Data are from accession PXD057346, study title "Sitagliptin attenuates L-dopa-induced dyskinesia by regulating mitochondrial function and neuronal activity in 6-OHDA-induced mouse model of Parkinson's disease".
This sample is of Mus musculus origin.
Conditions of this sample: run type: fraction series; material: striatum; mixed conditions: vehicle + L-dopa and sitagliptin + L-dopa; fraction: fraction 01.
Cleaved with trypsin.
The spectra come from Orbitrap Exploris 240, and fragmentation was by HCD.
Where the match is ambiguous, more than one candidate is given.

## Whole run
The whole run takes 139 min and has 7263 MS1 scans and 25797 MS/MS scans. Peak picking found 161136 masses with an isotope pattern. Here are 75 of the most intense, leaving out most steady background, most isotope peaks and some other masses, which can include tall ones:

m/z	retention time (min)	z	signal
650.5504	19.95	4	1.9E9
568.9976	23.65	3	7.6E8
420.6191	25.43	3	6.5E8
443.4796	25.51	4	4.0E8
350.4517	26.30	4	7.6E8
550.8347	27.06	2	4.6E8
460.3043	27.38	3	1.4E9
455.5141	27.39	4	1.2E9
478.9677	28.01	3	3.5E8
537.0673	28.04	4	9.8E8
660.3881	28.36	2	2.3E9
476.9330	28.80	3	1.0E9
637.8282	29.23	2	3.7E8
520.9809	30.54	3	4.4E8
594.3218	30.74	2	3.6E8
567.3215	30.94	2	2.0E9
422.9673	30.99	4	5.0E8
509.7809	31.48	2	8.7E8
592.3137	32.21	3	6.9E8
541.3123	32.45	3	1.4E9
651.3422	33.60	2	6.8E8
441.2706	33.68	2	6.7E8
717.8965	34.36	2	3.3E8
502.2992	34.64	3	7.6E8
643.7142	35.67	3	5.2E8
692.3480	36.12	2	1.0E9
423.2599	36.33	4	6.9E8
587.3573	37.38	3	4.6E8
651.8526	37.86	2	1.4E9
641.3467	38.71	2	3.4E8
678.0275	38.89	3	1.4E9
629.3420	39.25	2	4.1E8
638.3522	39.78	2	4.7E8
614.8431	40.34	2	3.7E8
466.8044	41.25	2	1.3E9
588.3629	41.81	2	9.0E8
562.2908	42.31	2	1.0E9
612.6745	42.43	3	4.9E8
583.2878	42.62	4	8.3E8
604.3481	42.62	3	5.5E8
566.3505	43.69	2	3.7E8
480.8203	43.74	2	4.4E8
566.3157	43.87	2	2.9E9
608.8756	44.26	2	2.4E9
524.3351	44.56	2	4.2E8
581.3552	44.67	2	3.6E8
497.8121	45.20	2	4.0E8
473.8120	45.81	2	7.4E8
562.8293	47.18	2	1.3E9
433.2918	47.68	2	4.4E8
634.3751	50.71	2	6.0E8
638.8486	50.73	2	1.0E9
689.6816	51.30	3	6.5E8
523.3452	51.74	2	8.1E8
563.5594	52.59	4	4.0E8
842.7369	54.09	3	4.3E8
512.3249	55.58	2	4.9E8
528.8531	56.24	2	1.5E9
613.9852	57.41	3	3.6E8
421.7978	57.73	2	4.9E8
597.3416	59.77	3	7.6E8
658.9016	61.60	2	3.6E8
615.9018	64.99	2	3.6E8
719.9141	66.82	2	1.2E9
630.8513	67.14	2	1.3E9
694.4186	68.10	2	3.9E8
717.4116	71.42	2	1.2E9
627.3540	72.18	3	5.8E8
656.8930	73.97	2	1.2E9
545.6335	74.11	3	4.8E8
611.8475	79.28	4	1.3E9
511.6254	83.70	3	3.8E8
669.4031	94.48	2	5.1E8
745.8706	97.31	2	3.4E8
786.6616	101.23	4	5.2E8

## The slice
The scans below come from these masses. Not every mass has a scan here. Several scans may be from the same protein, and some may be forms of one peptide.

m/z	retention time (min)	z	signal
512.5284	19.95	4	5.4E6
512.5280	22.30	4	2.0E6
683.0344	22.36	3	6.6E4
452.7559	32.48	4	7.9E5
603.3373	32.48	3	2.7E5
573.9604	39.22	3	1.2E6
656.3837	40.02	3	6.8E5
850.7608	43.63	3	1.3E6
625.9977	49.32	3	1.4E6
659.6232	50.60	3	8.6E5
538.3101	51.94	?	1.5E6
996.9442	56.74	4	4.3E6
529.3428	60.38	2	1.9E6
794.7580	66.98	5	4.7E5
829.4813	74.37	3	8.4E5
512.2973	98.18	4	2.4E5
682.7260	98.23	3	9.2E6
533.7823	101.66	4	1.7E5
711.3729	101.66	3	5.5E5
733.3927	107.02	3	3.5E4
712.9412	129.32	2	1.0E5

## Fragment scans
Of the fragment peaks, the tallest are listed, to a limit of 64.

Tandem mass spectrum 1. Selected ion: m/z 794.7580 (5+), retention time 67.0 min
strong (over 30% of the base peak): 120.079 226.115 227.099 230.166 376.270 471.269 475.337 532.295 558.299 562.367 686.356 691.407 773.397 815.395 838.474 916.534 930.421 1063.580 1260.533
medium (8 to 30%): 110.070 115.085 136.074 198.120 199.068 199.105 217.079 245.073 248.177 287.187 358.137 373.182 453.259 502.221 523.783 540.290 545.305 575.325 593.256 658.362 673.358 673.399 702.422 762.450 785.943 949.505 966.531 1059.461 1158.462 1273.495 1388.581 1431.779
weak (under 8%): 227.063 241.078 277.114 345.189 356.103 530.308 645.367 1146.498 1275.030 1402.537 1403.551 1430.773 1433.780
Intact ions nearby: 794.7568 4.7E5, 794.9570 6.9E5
Annotation:
376.270 y1
475.337 y2
562.367 y3
691.407 y4
838.474 y5
966.531 y6
1063.580 y7
532.295 y7^2+
287.187 b1
471.269 b3
558.299 b4
686.356 b5
815.395 b6
930.421 b7
1059.461 b8
1146.498 b9
1260.533 b11
1275.030 b23^2+
673.399 y4-18
949.505 y6-17
523.783 y7-17^2+
453.259 b3-18
540.290 b4-18
530.308 a4
658.362 a5
198.120 internal PQ-28
199.068 internal ES-18
199.105 internal TP
217.079 internal ES
226.115 internal PQ
227.063 internal ED-18
227.099 internal PE
245.073 internal ED
277.114 internal FE
358.137 internal PEM
373.182 internal PQF
502.221 internal PQFE
120.079 immonium F
230.166 cleaved tag
Proposed peptide: [TMT6plex]-GPSSQEDESGGLEDSPDRGAC[Carbamidomethyl]STPEMPQFESVK[TMT6plex] at M+1, probability 0.99
Protein: Erythrocyte membrane protein band 4.1 like 1 (Epb41l1, E9PV14)

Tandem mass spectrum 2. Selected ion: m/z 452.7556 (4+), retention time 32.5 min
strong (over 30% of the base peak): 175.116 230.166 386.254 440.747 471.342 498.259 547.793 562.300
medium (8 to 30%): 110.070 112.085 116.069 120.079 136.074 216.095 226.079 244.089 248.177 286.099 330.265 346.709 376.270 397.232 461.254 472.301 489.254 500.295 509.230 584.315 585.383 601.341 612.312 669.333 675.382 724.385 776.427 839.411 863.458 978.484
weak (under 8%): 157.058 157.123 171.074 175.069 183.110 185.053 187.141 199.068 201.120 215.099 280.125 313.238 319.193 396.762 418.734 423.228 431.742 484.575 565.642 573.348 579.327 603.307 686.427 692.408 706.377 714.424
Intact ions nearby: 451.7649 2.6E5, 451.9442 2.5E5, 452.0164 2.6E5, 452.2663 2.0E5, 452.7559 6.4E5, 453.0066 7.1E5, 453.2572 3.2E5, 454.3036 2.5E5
Annotation:
175.116 y1
579.327 y4
692.408 y5
346.709 y5^2+
397.232 y6^2+
440.747 y7^2+
498.259 y8^2+
547.793 y9^2+
612.312 y10^2+
669.333 y11^2+
565.642 y12^3+
471.342 b2
585.383 b3
714.424 b4
461.254 y3-17
562.300 y4-17
675.382 y5-17
776.427 y6-17
863.458 y7-17
431.742 y7-18^2+
978.484 y8-17
489.254 y8-18^2+
603.307 y10-18^2+
686.427 a4
215.099 internal VD
216.095 internal NE-28
226.079 internal NE-18
244.089 internal NE
472.301 internal K[TMT6plex]N
601.341 internal K[TMT6plex]NE
112.085 immonium R-17
120.079 immonium F
230.166 cleaved tag
Proposed peptide: IK[TMT6plex]NEVDSTLTFRR, probability 0.99
Protein: Succinate dehydrogenase [ubiquinone] iron-sulfur subunit, mitochondrial (Sdhb, Q9CQA3)

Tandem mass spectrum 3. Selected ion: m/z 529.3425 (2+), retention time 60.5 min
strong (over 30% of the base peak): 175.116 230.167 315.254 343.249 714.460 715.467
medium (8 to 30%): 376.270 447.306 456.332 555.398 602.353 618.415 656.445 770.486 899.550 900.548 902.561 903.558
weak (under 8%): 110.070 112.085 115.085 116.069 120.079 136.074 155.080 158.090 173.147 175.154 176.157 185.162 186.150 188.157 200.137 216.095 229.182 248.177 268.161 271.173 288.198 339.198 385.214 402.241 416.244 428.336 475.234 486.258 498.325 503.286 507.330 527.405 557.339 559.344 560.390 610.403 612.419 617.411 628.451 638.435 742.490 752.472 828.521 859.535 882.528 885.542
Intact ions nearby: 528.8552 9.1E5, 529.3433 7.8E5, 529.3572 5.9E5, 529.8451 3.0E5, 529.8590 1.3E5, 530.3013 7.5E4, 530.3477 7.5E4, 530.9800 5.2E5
Annotation:
175.116 y1
288.198 y2
402.241 y3
503.286 y4
602.353 y5
343.249 b1
456.332 b2
555.398 b3
656.445 b4
770.486 b5
158.090 y1-17
271.173 y2-17
385.214 y3-17
486.258 y4-17
638.435 b4-18
752.472 b5-18
315.254 a1
428.336 a2
527.405 a3
628.451 a4
742.490 a5
112.085 immonium R-17
230.167 cleaved tag
Proposed peptide: [TMT6plex]-LLVTNLR, probability 0.99
Protein: BBSome complex member BBS5 (Bbs5, Q9CZQ9)

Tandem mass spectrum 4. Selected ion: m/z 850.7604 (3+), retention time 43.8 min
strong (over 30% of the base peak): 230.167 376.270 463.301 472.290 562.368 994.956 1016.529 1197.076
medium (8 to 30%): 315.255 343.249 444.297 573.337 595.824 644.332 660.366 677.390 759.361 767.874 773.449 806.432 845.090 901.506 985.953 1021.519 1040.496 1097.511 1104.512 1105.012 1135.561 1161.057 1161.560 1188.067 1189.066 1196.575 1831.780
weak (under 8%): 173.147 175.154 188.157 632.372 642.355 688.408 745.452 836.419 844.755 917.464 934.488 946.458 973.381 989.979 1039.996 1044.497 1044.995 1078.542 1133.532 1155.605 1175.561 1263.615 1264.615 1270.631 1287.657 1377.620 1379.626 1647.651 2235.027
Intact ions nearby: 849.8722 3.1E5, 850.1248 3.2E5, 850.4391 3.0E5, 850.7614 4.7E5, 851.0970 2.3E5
Annotation:
376.270 y1
463.301 y2
562.368 y3
677.390 y4
806.432 y5
934.488 y6
1021.519 y7
1078.542 y8
1135.561 y9
1263.615 y10
767.874 y12^2+
1039.996 y17^2+
1104.512 y18^2+
343.249 b1
472.290 b2
573.337 b3
660.366 b4
773.449 b5
901.506 b6
1016.529 b7
1287.657 b9
644.332 b9^2+
994.956 b16^2+
1044.497 b17^2+
917.464 y6-17
759.361 y12-17^2+
642.355 b4-18
1155.605 b8-17
1270.631 b9-17
985.953 b16-18^2+
315.255 a1
444.297 a2
632.372 a4
745.452 a5
844.755 prec-18^3+
845.090 prec-17^3+
230.167 cleaved tag
1040.496 y17^2+ 13C
1044.995 b17^2+ 13C
1105.012 y18^2+ 13C
1264.615 y10 13C
Proposed peptide: [TMT6plex]-LETSLQDRDQGGSQEDVSK[TMT6plex], probability 0.99
Protein: Erythrocyte membrane protein band 4.1 like 1 (Epb41l1, E9PV14)

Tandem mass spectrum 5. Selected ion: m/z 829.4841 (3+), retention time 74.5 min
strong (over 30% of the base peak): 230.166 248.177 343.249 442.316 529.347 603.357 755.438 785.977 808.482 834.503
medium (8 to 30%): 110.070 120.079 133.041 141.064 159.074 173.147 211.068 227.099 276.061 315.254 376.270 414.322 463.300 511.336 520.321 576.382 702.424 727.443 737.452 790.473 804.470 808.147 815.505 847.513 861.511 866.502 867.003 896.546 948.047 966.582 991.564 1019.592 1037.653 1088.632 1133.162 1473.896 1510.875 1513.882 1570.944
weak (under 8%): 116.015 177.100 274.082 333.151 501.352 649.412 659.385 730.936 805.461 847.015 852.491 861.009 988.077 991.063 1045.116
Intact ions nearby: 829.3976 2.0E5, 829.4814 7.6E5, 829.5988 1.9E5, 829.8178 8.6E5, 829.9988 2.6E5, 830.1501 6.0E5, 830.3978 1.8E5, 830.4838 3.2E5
Annotation:
376.270 y1
463.300 y2
520.321 y3
866.502 y12^2+
343.249 b1
442.316 b2
529.347 b3
755.438 b5
852.491 b6
702.424 b9^2+
730.936 b10^2+
804.470 b11^2+
861.009 b12^2+
603.357 y4-64
815.505 y6-64
1019.592 y8-64
1473.896 y10-64
1570.944 y11-64
834.503 y12-64^2+
511.336 b3-18
315.254 a1
414.322 a2
501.352 a3
727.443 a5
808.147 prec-64^3+
227.099 internal PE
649.412 internal PPPK[TMT6plex]
120.079 immonium F
230.166 cleaved tag
808.482 prec-64^3+ 13C
867.003 y12^2+ 13C
Proposed peptide: [TMT6plex]-LVSPEPPPK[TMT6plex]GFLVM[Oxidation]GSK[TMT6plex], probability 0.99
Protein: Erythrocyte membrane protein band 4.1 like 1 (Epb41l1, E9PV14)

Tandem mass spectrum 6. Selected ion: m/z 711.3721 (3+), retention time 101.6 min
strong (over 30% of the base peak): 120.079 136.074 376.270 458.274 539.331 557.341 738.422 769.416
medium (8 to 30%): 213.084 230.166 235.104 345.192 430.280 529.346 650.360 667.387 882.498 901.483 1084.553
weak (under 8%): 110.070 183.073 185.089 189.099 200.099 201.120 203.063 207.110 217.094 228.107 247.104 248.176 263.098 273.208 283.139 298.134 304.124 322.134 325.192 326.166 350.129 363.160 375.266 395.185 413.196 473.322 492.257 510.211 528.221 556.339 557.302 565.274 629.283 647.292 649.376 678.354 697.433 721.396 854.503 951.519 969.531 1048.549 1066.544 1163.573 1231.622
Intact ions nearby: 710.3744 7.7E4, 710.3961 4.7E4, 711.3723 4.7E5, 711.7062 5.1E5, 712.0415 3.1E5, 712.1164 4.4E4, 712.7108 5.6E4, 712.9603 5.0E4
Annotation:
376.270 y1
539.331 y2
667.387 y3
738.422 y4
901.483 y5
1048.549 y6
1163.573 y7
345.192 b1
458.274 b2
557.341 b3
769.416 b5
882.498 b6
969.531 b7
1084.553 b8
1231.622 b9
649.376 y3-18
650.360 y3-17
721.396 y4-17
951.519 b7-18
1066.544 b8-18
430.280 a2
529.346 a3
854.503 a6
185.089 internal PD-28
200.099 internal AQ
201.120 internal LS
203.063 internal SN[Deamidated]
207.110 internal YA-28
213.084 internal PD
235.104 internal YA
263.098 internal N[Deamidated]F
326.166 internal PDL
350.129 internal SN[Deamidated]F
363.160 internal YAQ
413.196 internal PDLS
528.221 internal PDLSN[Deamidated]
120.079 immonium F
136.074 immonium Y
230.166 cleaved tag
Proposed peptide: [TMT6plex]-DLVPDLSN[Deamidated]FYAQYK[TMT6plex], probability 0.99
Protein: Succinate dehydrogenase [ubiquinone] iron-sulfur subunit, mitochondrial (Sdhb, Q9CQA3)

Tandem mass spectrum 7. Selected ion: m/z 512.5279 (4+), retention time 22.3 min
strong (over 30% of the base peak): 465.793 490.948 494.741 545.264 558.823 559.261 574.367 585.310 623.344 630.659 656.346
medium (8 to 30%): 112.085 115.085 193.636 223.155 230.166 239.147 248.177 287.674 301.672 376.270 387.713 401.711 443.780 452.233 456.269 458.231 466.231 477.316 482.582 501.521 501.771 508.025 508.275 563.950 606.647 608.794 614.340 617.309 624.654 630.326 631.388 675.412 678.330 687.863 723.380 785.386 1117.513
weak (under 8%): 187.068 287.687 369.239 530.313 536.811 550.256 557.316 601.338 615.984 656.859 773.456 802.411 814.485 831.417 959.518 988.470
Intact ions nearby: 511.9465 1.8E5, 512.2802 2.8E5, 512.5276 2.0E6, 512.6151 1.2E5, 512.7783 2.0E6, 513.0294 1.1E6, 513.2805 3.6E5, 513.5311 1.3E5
Annotation:
376.270 y1
477.316 y2
574.367 y3
287.687 y3^2+
675.412 y4
465.793 y6^2+
530.313 y7^2+
558.823 y8^2+
623.344 y9^2+
687.863 y10^2+
723.380 y11^2+
831.417 y13^2+
193.636 b1^2+
301.672 b3^2+
802.411 b5
401.711 b5^2+
466.231 b6^2+
988.470 b7
494.741 b7^2+
1117.513 b8
559.261 b8^2+
608.794 b9^2+
458.231 b10^3+
814.485 y5-17
614.340 y9-18^2+
456.269 b2-17
585.310 b3-17
656.346 b4-17
785.386 b5-17
550.256 b8-18^2+
678.330 b10-17^2+
508.025 prec-18^4+
508.275 prec-17^4+
187.068 internal EG
112.085 immonium R-17
230.166 cleaved tag
Proposed peptide: [TMT6plex]-RSEAEEGEVRTPTK[TMT6plex], probability 0.99
Protein: Erythrocyte membrane protein band 4.1 like 1 (Epb41l1, E9PV14)

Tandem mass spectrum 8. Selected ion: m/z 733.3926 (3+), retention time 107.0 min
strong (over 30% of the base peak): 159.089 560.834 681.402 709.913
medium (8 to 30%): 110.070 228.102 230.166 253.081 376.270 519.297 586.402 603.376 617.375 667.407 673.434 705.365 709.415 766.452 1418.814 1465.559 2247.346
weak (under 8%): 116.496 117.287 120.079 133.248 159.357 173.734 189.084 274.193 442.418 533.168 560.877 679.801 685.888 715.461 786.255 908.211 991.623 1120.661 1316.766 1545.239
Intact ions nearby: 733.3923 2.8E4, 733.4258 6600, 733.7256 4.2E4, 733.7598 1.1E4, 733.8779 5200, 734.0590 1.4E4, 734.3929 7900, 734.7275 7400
Annotation:
253.081 y2
1120.661 b6
560.834 b6^2+
617.375 b7^2+
681.402 b8^2+
1418.814 b9
709.913 b9^2+
766.452 b10^2+
189.084 y2-64
120.079 immonium F
159.089 immonium W
230.166 cleaved tag
Proposed peptide: [TMT6plex]-LK[TMT6plex]DGFTLQGLWEVM[Oxidation]S, probability 0.90
Protein: BBSome complex member BBS5 (Bbs5, Q9CZQ9)

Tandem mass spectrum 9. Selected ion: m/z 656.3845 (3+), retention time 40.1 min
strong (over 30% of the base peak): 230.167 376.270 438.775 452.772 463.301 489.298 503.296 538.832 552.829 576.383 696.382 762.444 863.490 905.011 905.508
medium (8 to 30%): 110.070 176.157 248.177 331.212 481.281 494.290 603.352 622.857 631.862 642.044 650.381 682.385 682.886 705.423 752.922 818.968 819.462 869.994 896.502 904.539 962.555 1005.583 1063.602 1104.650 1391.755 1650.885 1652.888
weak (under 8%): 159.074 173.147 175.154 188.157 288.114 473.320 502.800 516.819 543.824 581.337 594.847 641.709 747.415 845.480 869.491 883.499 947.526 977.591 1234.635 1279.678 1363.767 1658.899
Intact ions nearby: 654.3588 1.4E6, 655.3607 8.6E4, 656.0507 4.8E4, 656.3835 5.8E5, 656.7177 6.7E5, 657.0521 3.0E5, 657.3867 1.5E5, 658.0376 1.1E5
Annotation:
376.270 y1
463.301 y2
576.383 y3
705.423 y4
762.444 y5
863.490 y6
962.555 y7
1063.602 y8
1279.678 y10
818.968 y11^2+
331.212 b1
904.539 b4
452.772 b4^2+
1005.583 b5
503.296 b5^2+
1104.650 b6
552.829 b6^2+
603.352 b7^2+
631.862 b8^2+
1391.755 b9
696.382 b9^2+
752.922 b10^2+
845.480 y6-18
494.290 b5-18^2+
543.824 b6-18^2+
622.857 b8-18^2+
977.591 a5
1363.767 a9
650.381 prec-18^3+
159.074 internal TG
288.114 internal TGE
230.167 cleaved tag
Proposed peptide: [TMT6plex]-TK[TMT6plex]SETVTGELSK[TMT6plex], probability 0.99
Protein: Ankyrin repeat and sterile alpha motif domain-containing protein 1B (Anks1b, Q8BIZ1)

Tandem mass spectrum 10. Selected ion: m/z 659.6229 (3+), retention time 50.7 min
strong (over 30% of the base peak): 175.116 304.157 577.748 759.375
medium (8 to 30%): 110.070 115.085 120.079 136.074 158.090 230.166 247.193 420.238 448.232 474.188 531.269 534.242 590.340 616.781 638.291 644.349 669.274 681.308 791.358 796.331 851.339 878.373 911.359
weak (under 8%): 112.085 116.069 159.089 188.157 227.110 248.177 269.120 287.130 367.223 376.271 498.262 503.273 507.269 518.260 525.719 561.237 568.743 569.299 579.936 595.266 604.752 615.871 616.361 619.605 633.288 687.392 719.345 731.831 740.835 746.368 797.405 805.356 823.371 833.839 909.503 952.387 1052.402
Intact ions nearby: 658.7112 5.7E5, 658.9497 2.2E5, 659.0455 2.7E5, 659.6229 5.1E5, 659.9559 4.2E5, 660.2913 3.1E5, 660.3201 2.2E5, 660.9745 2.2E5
Annotation:
175.116 y1
304.157 y2
534.242 y4
681.308 y5
796.331 y6
911.359 y7
577.748 y9^2+
448.232 b1
595.266 b2
823.371 b4
158.090 y1-17
287.130 y2-17
525.719 y8-17^2+
568.743 y9-18^2+
531.269 b2-64
644.349 b3-64
759.375 b4-64
805.356 b4-18
420.238 a1
638.291 prec-64^3+
474.188 internal DSRD
112.085 immonium R-17
120.079 immonium F
159.089 immonium W
230.166 cleaved tag
Proposed peptide: [TMT6plex]-W[Dioxidation]M[Oxidation]IDSRDDFTEER, probability 0.90
Protein: Succinate dehydrogenase [ubiquinone] iron-sulfur subunit, mitochondrial (Sdhb, Q9CQA3)

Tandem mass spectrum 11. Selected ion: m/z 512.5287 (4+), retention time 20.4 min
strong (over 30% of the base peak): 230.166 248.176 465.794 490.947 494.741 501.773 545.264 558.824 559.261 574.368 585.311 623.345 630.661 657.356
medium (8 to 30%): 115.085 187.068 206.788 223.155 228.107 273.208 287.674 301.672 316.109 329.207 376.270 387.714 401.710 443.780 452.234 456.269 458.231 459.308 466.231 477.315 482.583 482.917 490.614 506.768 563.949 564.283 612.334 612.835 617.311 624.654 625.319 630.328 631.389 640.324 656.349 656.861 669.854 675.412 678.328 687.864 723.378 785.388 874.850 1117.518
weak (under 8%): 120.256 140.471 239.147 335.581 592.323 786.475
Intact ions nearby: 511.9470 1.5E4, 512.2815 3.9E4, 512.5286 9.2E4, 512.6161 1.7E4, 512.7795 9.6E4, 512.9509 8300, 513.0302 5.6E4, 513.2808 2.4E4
Same precursor as scan 7, but 2 min earlier. Recurring here: that scan's y2, y3, y4, y6^2+, y8^2+, y9^2+, y10^2+ and y11^2+.
Annotation:
376.270 y1
477.315 y2
574.368 y3
675.412 y4
465.794 y6^2+
558.824 y8^2+
623.345 y9^2+
687.864 y10^2+
723.378 y11^2+
301.672 b3^2+
401.710 b5^2+
466.231 b6^2+
494.741 b7^2+
1117.518 b8
559.261 b8^2+
458.231 b10^3+
459.308 y2-18
329.207 y4-18^2+
456.269 b2-17
585.311 b3-17
656.349 b4-17
785.388 b5-17
678.328 b10-17^2+
187.068 internal EG
316.109 internal EEG
230.166 cleaved tag
Proposed peptide: [TMT6plex]-RSEAEEGEVRTPTK[TMT6plex], probability 0.99
Protein: Erythrocyte membrane protein band 4.1 like 1 (Epb41l1, E9PV14)

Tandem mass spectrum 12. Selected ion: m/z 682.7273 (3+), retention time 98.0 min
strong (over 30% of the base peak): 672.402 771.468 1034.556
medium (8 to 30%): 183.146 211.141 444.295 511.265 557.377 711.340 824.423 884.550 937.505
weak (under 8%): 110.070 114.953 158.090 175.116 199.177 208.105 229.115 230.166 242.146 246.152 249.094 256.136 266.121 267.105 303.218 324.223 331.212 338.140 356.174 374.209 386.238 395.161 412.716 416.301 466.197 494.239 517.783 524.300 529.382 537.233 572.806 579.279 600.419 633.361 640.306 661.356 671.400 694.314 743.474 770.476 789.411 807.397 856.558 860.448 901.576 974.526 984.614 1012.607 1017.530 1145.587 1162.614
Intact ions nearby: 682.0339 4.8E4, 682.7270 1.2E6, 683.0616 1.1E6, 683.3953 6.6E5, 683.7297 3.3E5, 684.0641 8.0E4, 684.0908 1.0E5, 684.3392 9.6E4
Annotation:
175.116 y1
246.152 y2
374.209 y3
511.265 y4
256.136 y4^2+
640.306 y5
711.340 y6
356.174 y6^2+
824.423 y7
412.716 y7^2+
937.505 y8
1034.556 y9
517.783 y9^2+
1162.614 y10
331.212 b1
444.295 b2
557.377 b3
672.402 b4
771.468 b5
884.550 b6
1012.607 b7
158.090 y1-17
494.239 y4-17
694.314 y6-17
807.397 y7-17
1017.530 y9-17
1145.587 y10-17
572.806 y10-18^2+
303.218 a1
416.301 a2
529.382 a3
743.474 a5
856.558 a6
984.614 a7
183.146 internal PL-28
211.141 internal PL
229.115 internal ID
242.146 internal LQ
249.094 internal EH-18
266.121 internal HQ
267.105 internal EH
324.223 internal PLI
338.140 internal AEH
395.161 internal EHQ
466.197 internal AEHQ
524.300 internal PLIAE
661.356 internal PLIAEH
110.070 immonium H
230.166 cleaved tag
Proposed peptide: [TMT6plex]-TLIDVLQPLIAEHQAR, probability 0.99
Protein: Tryptophan--tRNA ligase, cytoplasmic (Wars1, P32921)

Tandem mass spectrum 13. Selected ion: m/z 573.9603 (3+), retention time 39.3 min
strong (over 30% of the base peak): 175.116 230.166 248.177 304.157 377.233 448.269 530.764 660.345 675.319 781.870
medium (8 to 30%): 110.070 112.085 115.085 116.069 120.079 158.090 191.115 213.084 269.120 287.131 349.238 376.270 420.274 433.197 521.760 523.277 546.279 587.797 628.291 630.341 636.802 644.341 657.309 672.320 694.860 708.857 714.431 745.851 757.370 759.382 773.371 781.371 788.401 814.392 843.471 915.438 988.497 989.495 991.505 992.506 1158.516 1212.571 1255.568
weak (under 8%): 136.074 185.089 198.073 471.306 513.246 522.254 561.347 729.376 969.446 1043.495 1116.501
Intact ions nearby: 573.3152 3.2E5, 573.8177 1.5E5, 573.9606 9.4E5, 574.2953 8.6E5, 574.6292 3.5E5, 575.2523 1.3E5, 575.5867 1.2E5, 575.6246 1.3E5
Annotation:
175.116 y1
304.157 y2
433.197 y3
546.279 y4
675.319 y5
530.764 y8^2+
636.802 y10^2+
672.320 y11^2+
377.233 b1
448.269 b2
660.345 b4
788.401 b5
523.277 b7^2+
587.797 b8^2+
644.341 b9^2+
708.857 b10^2+
158.090 y1-17
287.131 y2-17
657.309 y5-18
814.392 y6-17
915.438 y7-17
1043.495 y8-17
521.760 y8-18^2+
522.254 y8-17^2+
1158.516 y9-17
1255.568 y10-17
628.291 y10-17^2+
349.238 a1
420.274 a2
185.089 internal PN[Deamidated]-28
213.084 internal PN[Deamidated]
112.085 immonium R-17
120.079 immonium F
230.166 cleaved tag
Proposed peptide: [TMT6plex]-FAPN[Deamidated]QTRELEER, probability 0.99
Protein: Erythrocyte membrane protein band 4.1 like 1 (Epb41l1, E9PV14)

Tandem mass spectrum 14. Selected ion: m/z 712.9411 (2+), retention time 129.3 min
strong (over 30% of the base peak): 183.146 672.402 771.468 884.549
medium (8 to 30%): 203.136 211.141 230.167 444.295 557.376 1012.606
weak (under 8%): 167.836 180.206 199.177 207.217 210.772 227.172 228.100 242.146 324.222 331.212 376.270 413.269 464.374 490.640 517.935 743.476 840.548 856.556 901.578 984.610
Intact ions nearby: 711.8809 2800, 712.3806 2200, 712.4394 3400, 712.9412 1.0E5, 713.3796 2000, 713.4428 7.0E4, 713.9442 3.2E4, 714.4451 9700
Compared with scan 12, this peptide measures about 621.29 Da lighter. Shared peaks include scan 12's b1, b2, b3, b4, b5, b6 and b7. Shifted by that mass: that scan's y7 to 203.136 (y2 here), y9 to 413.269 (y4 here).
Annotation:
203.136 y2
413.269 y4
331.212 b1
444.295 b2
557.376 b3
672.402 b4
771.468 b5
884.549 b6
1012.606 b7
743.476 a5
856.556 a6
984.610 a7
183.146 internal PL-28
199.177 internal LI-28
211.141 internal PL
227.172 internal LI
242.146 internal LQ
324.222 internal PLI
230.167 cleaved tag
Proposed peptide: [TMT6plex]-TLIDVLQPLIA, probability 0.99
Protein: Tryptophan--tRNA ligase, cytoplasmic (Wars1, P32921)

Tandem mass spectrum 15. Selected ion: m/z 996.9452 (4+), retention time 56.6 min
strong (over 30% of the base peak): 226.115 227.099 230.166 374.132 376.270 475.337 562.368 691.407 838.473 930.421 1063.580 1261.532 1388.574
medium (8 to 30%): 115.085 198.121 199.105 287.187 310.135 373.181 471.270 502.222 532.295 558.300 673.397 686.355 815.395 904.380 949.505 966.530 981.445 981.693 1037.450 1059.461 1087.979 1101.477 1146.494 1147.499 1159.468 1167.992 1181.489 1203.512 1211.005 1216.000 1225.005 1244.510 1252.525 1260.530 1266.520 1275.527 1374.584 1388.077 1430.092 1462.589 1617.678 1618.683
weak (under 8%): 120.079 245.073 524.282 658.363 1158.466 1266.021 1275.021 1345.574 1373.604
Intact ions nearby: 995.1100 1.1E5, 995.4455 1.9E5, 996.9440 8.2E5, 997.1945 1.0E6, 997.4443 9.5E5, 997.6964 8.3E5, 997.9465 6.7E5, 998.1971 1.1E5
Annotation:
376.270 y1
475.337 y2
562.368 y3
691.407 y4
838.473 y5
966.530 y6
1063.580 y7
532.295 y7^2+
287.187 b1
471.270 b3
558.300 b4
686.355 b5
815.395 b6
930.421 b7
1059.461 b8
1146.494 b9
1203.512 b10
1260.530 b11
1373.604 b12
1617.678 b14
1275.021 b23^2+
1388.077 b25^2+
673.397 y4-18
949.505 y6-17
1216.000 b22-17^2+
1266.021 b23-18^2+
1266.520 b23-17^2+
658.363 a5
198.121 internal PQ-28
199.105 internal TP
226.115 internal PQ
227.099 internal PE
245.073 internal ED
373.181 internal PQF
374.132 internal PEM[Oxidation]
502.222 internal PQFE
120.079 immonium F
230.166 cleaved tag
1147.499 b9 13C
1618.683 b14 13C
Proposed peptide: [TMT6plex]-GPSSQEDESGGLEDSPDRGAC[Carbamidomethyl]STPEM[Oxidation]PQFESVK[TMT6plex], probability 0.99
Protein: Erythrocyte membrane protein band 4.1 like 1 (Epb41l1, E9PV14)

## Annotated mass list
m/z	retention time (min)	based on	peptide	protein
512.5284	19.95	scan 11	[TMT6plex]-RSEAEEGEVRTPTK[TMT6plex]	Epb41l1
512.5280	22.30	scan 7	[TMT6plex]-RSEAEEGEVRTPTK[TMT6plex]	Epb41l1
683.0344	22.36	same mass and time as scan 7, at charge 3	[TMT6plex]-RSEAEEGEVRTPTK[TMT6plex]	Epb41l1
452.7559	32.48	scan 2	IK[TMT6plex]NEVDSTLTFRR	Sdhb
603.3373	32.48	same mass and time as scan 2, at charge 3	IK[TMT6plex]NEVDSTLTFRR	Sdhb
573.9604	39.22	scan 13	[TMT6plex]-FAPN[Deamidated]QTRELEER	Epb41l1
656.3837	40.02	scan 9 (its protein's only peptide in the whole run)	[TMT6plex]-TK[TMT6plex]SETVTGELSK[TMT6plex]	Anks1b (rests on one peptide)
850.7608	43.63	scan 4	[TMT6plex]-LETSLQDRDQGGSQEDVSK[TMT6plex]	Epb41l1
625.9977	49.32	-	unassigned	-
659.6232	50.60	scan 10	[TMT6plex]-W[Dioxidation]M[Oxidation]IDSRDDFTEER	Sdhb
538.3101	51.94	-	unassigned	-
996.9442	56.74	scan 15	[TMT6plex]-GPSSQEDESGGLEDSPDRGAC[Carbamidomethyl]STPEM[Oxidation]PQFESVK[TMT6plex]	Epb41l1
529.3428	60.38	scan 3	[TMT6plex]-LLVTNLR	Bbs5
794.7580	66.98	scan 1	[TMT6plex]-GPSSQEDESGGLEDSPDRGAC[Carbamidomethyl]STPEMPQFESVK[TMT6plex] at M+1	Epb41l1
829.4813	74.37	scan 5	[TMT6plex]-LVSPEPPPK[TMT6plex]GFLVM[Oxidation]GSK[TMT6plex]	Epb41l1
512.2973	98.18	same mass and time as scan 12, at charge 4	[TMT6plex]-TLIDVLQPLIAEHQAR	Wars1
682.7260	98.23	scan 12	[TMT6plex]-TLIDVLQPLIAEHQAR	Wars1
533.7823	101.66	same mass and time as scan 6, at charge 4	[TMT6plex]-DLVPDLSN[Deamidated]FYAQYK[TMT6plex]	Sdhb
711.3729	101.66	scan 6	[TMT6plex]-DLVPDLSN[Deamidated]FYAQYK[TMT6plex]	Sdhb
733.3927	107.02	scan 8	[TMT6plex]-LK[TMT6plex]DGFTLQGLWEVM[Oxidation]S	Bbs5
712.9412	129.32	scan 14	[TMT6plex]-TLIDVLQPLIA	Wars1

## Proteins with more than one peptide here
- Scans 1, 4, 5, 7, 11, 13 and 15: 5 peptides of Erythrocyte membrane protein band 4.1 like 1 (Epb41l1, E9PV14). These scans cover residues 242-253, 376-392, 464-477, 1065-1083 and 1340-1372 of its 1556 residues.
- Scans 2, 6 and 10: 3 peptides of Succinate dehydrogenase [ubiquinone] iron-sulfur subunit, mitochondrial (Sdhb, Q9CQA3). These scans cover residues 81-93, 140-153 and 220-232 of its 282 residues.
- Scans 3 and 8: 2 peptides of BBSome complex member BBS5 (Bbs5, Q9CZQ9). These scans cover residues 50-56 and 327-341 of its 341 residues.
- Scans 12 and 14: 2 peptides of Tryptophan--tRNA ligase, cytoplasmic (Wars1, P32921). These scans cover residues 437-452 of its 481 residues.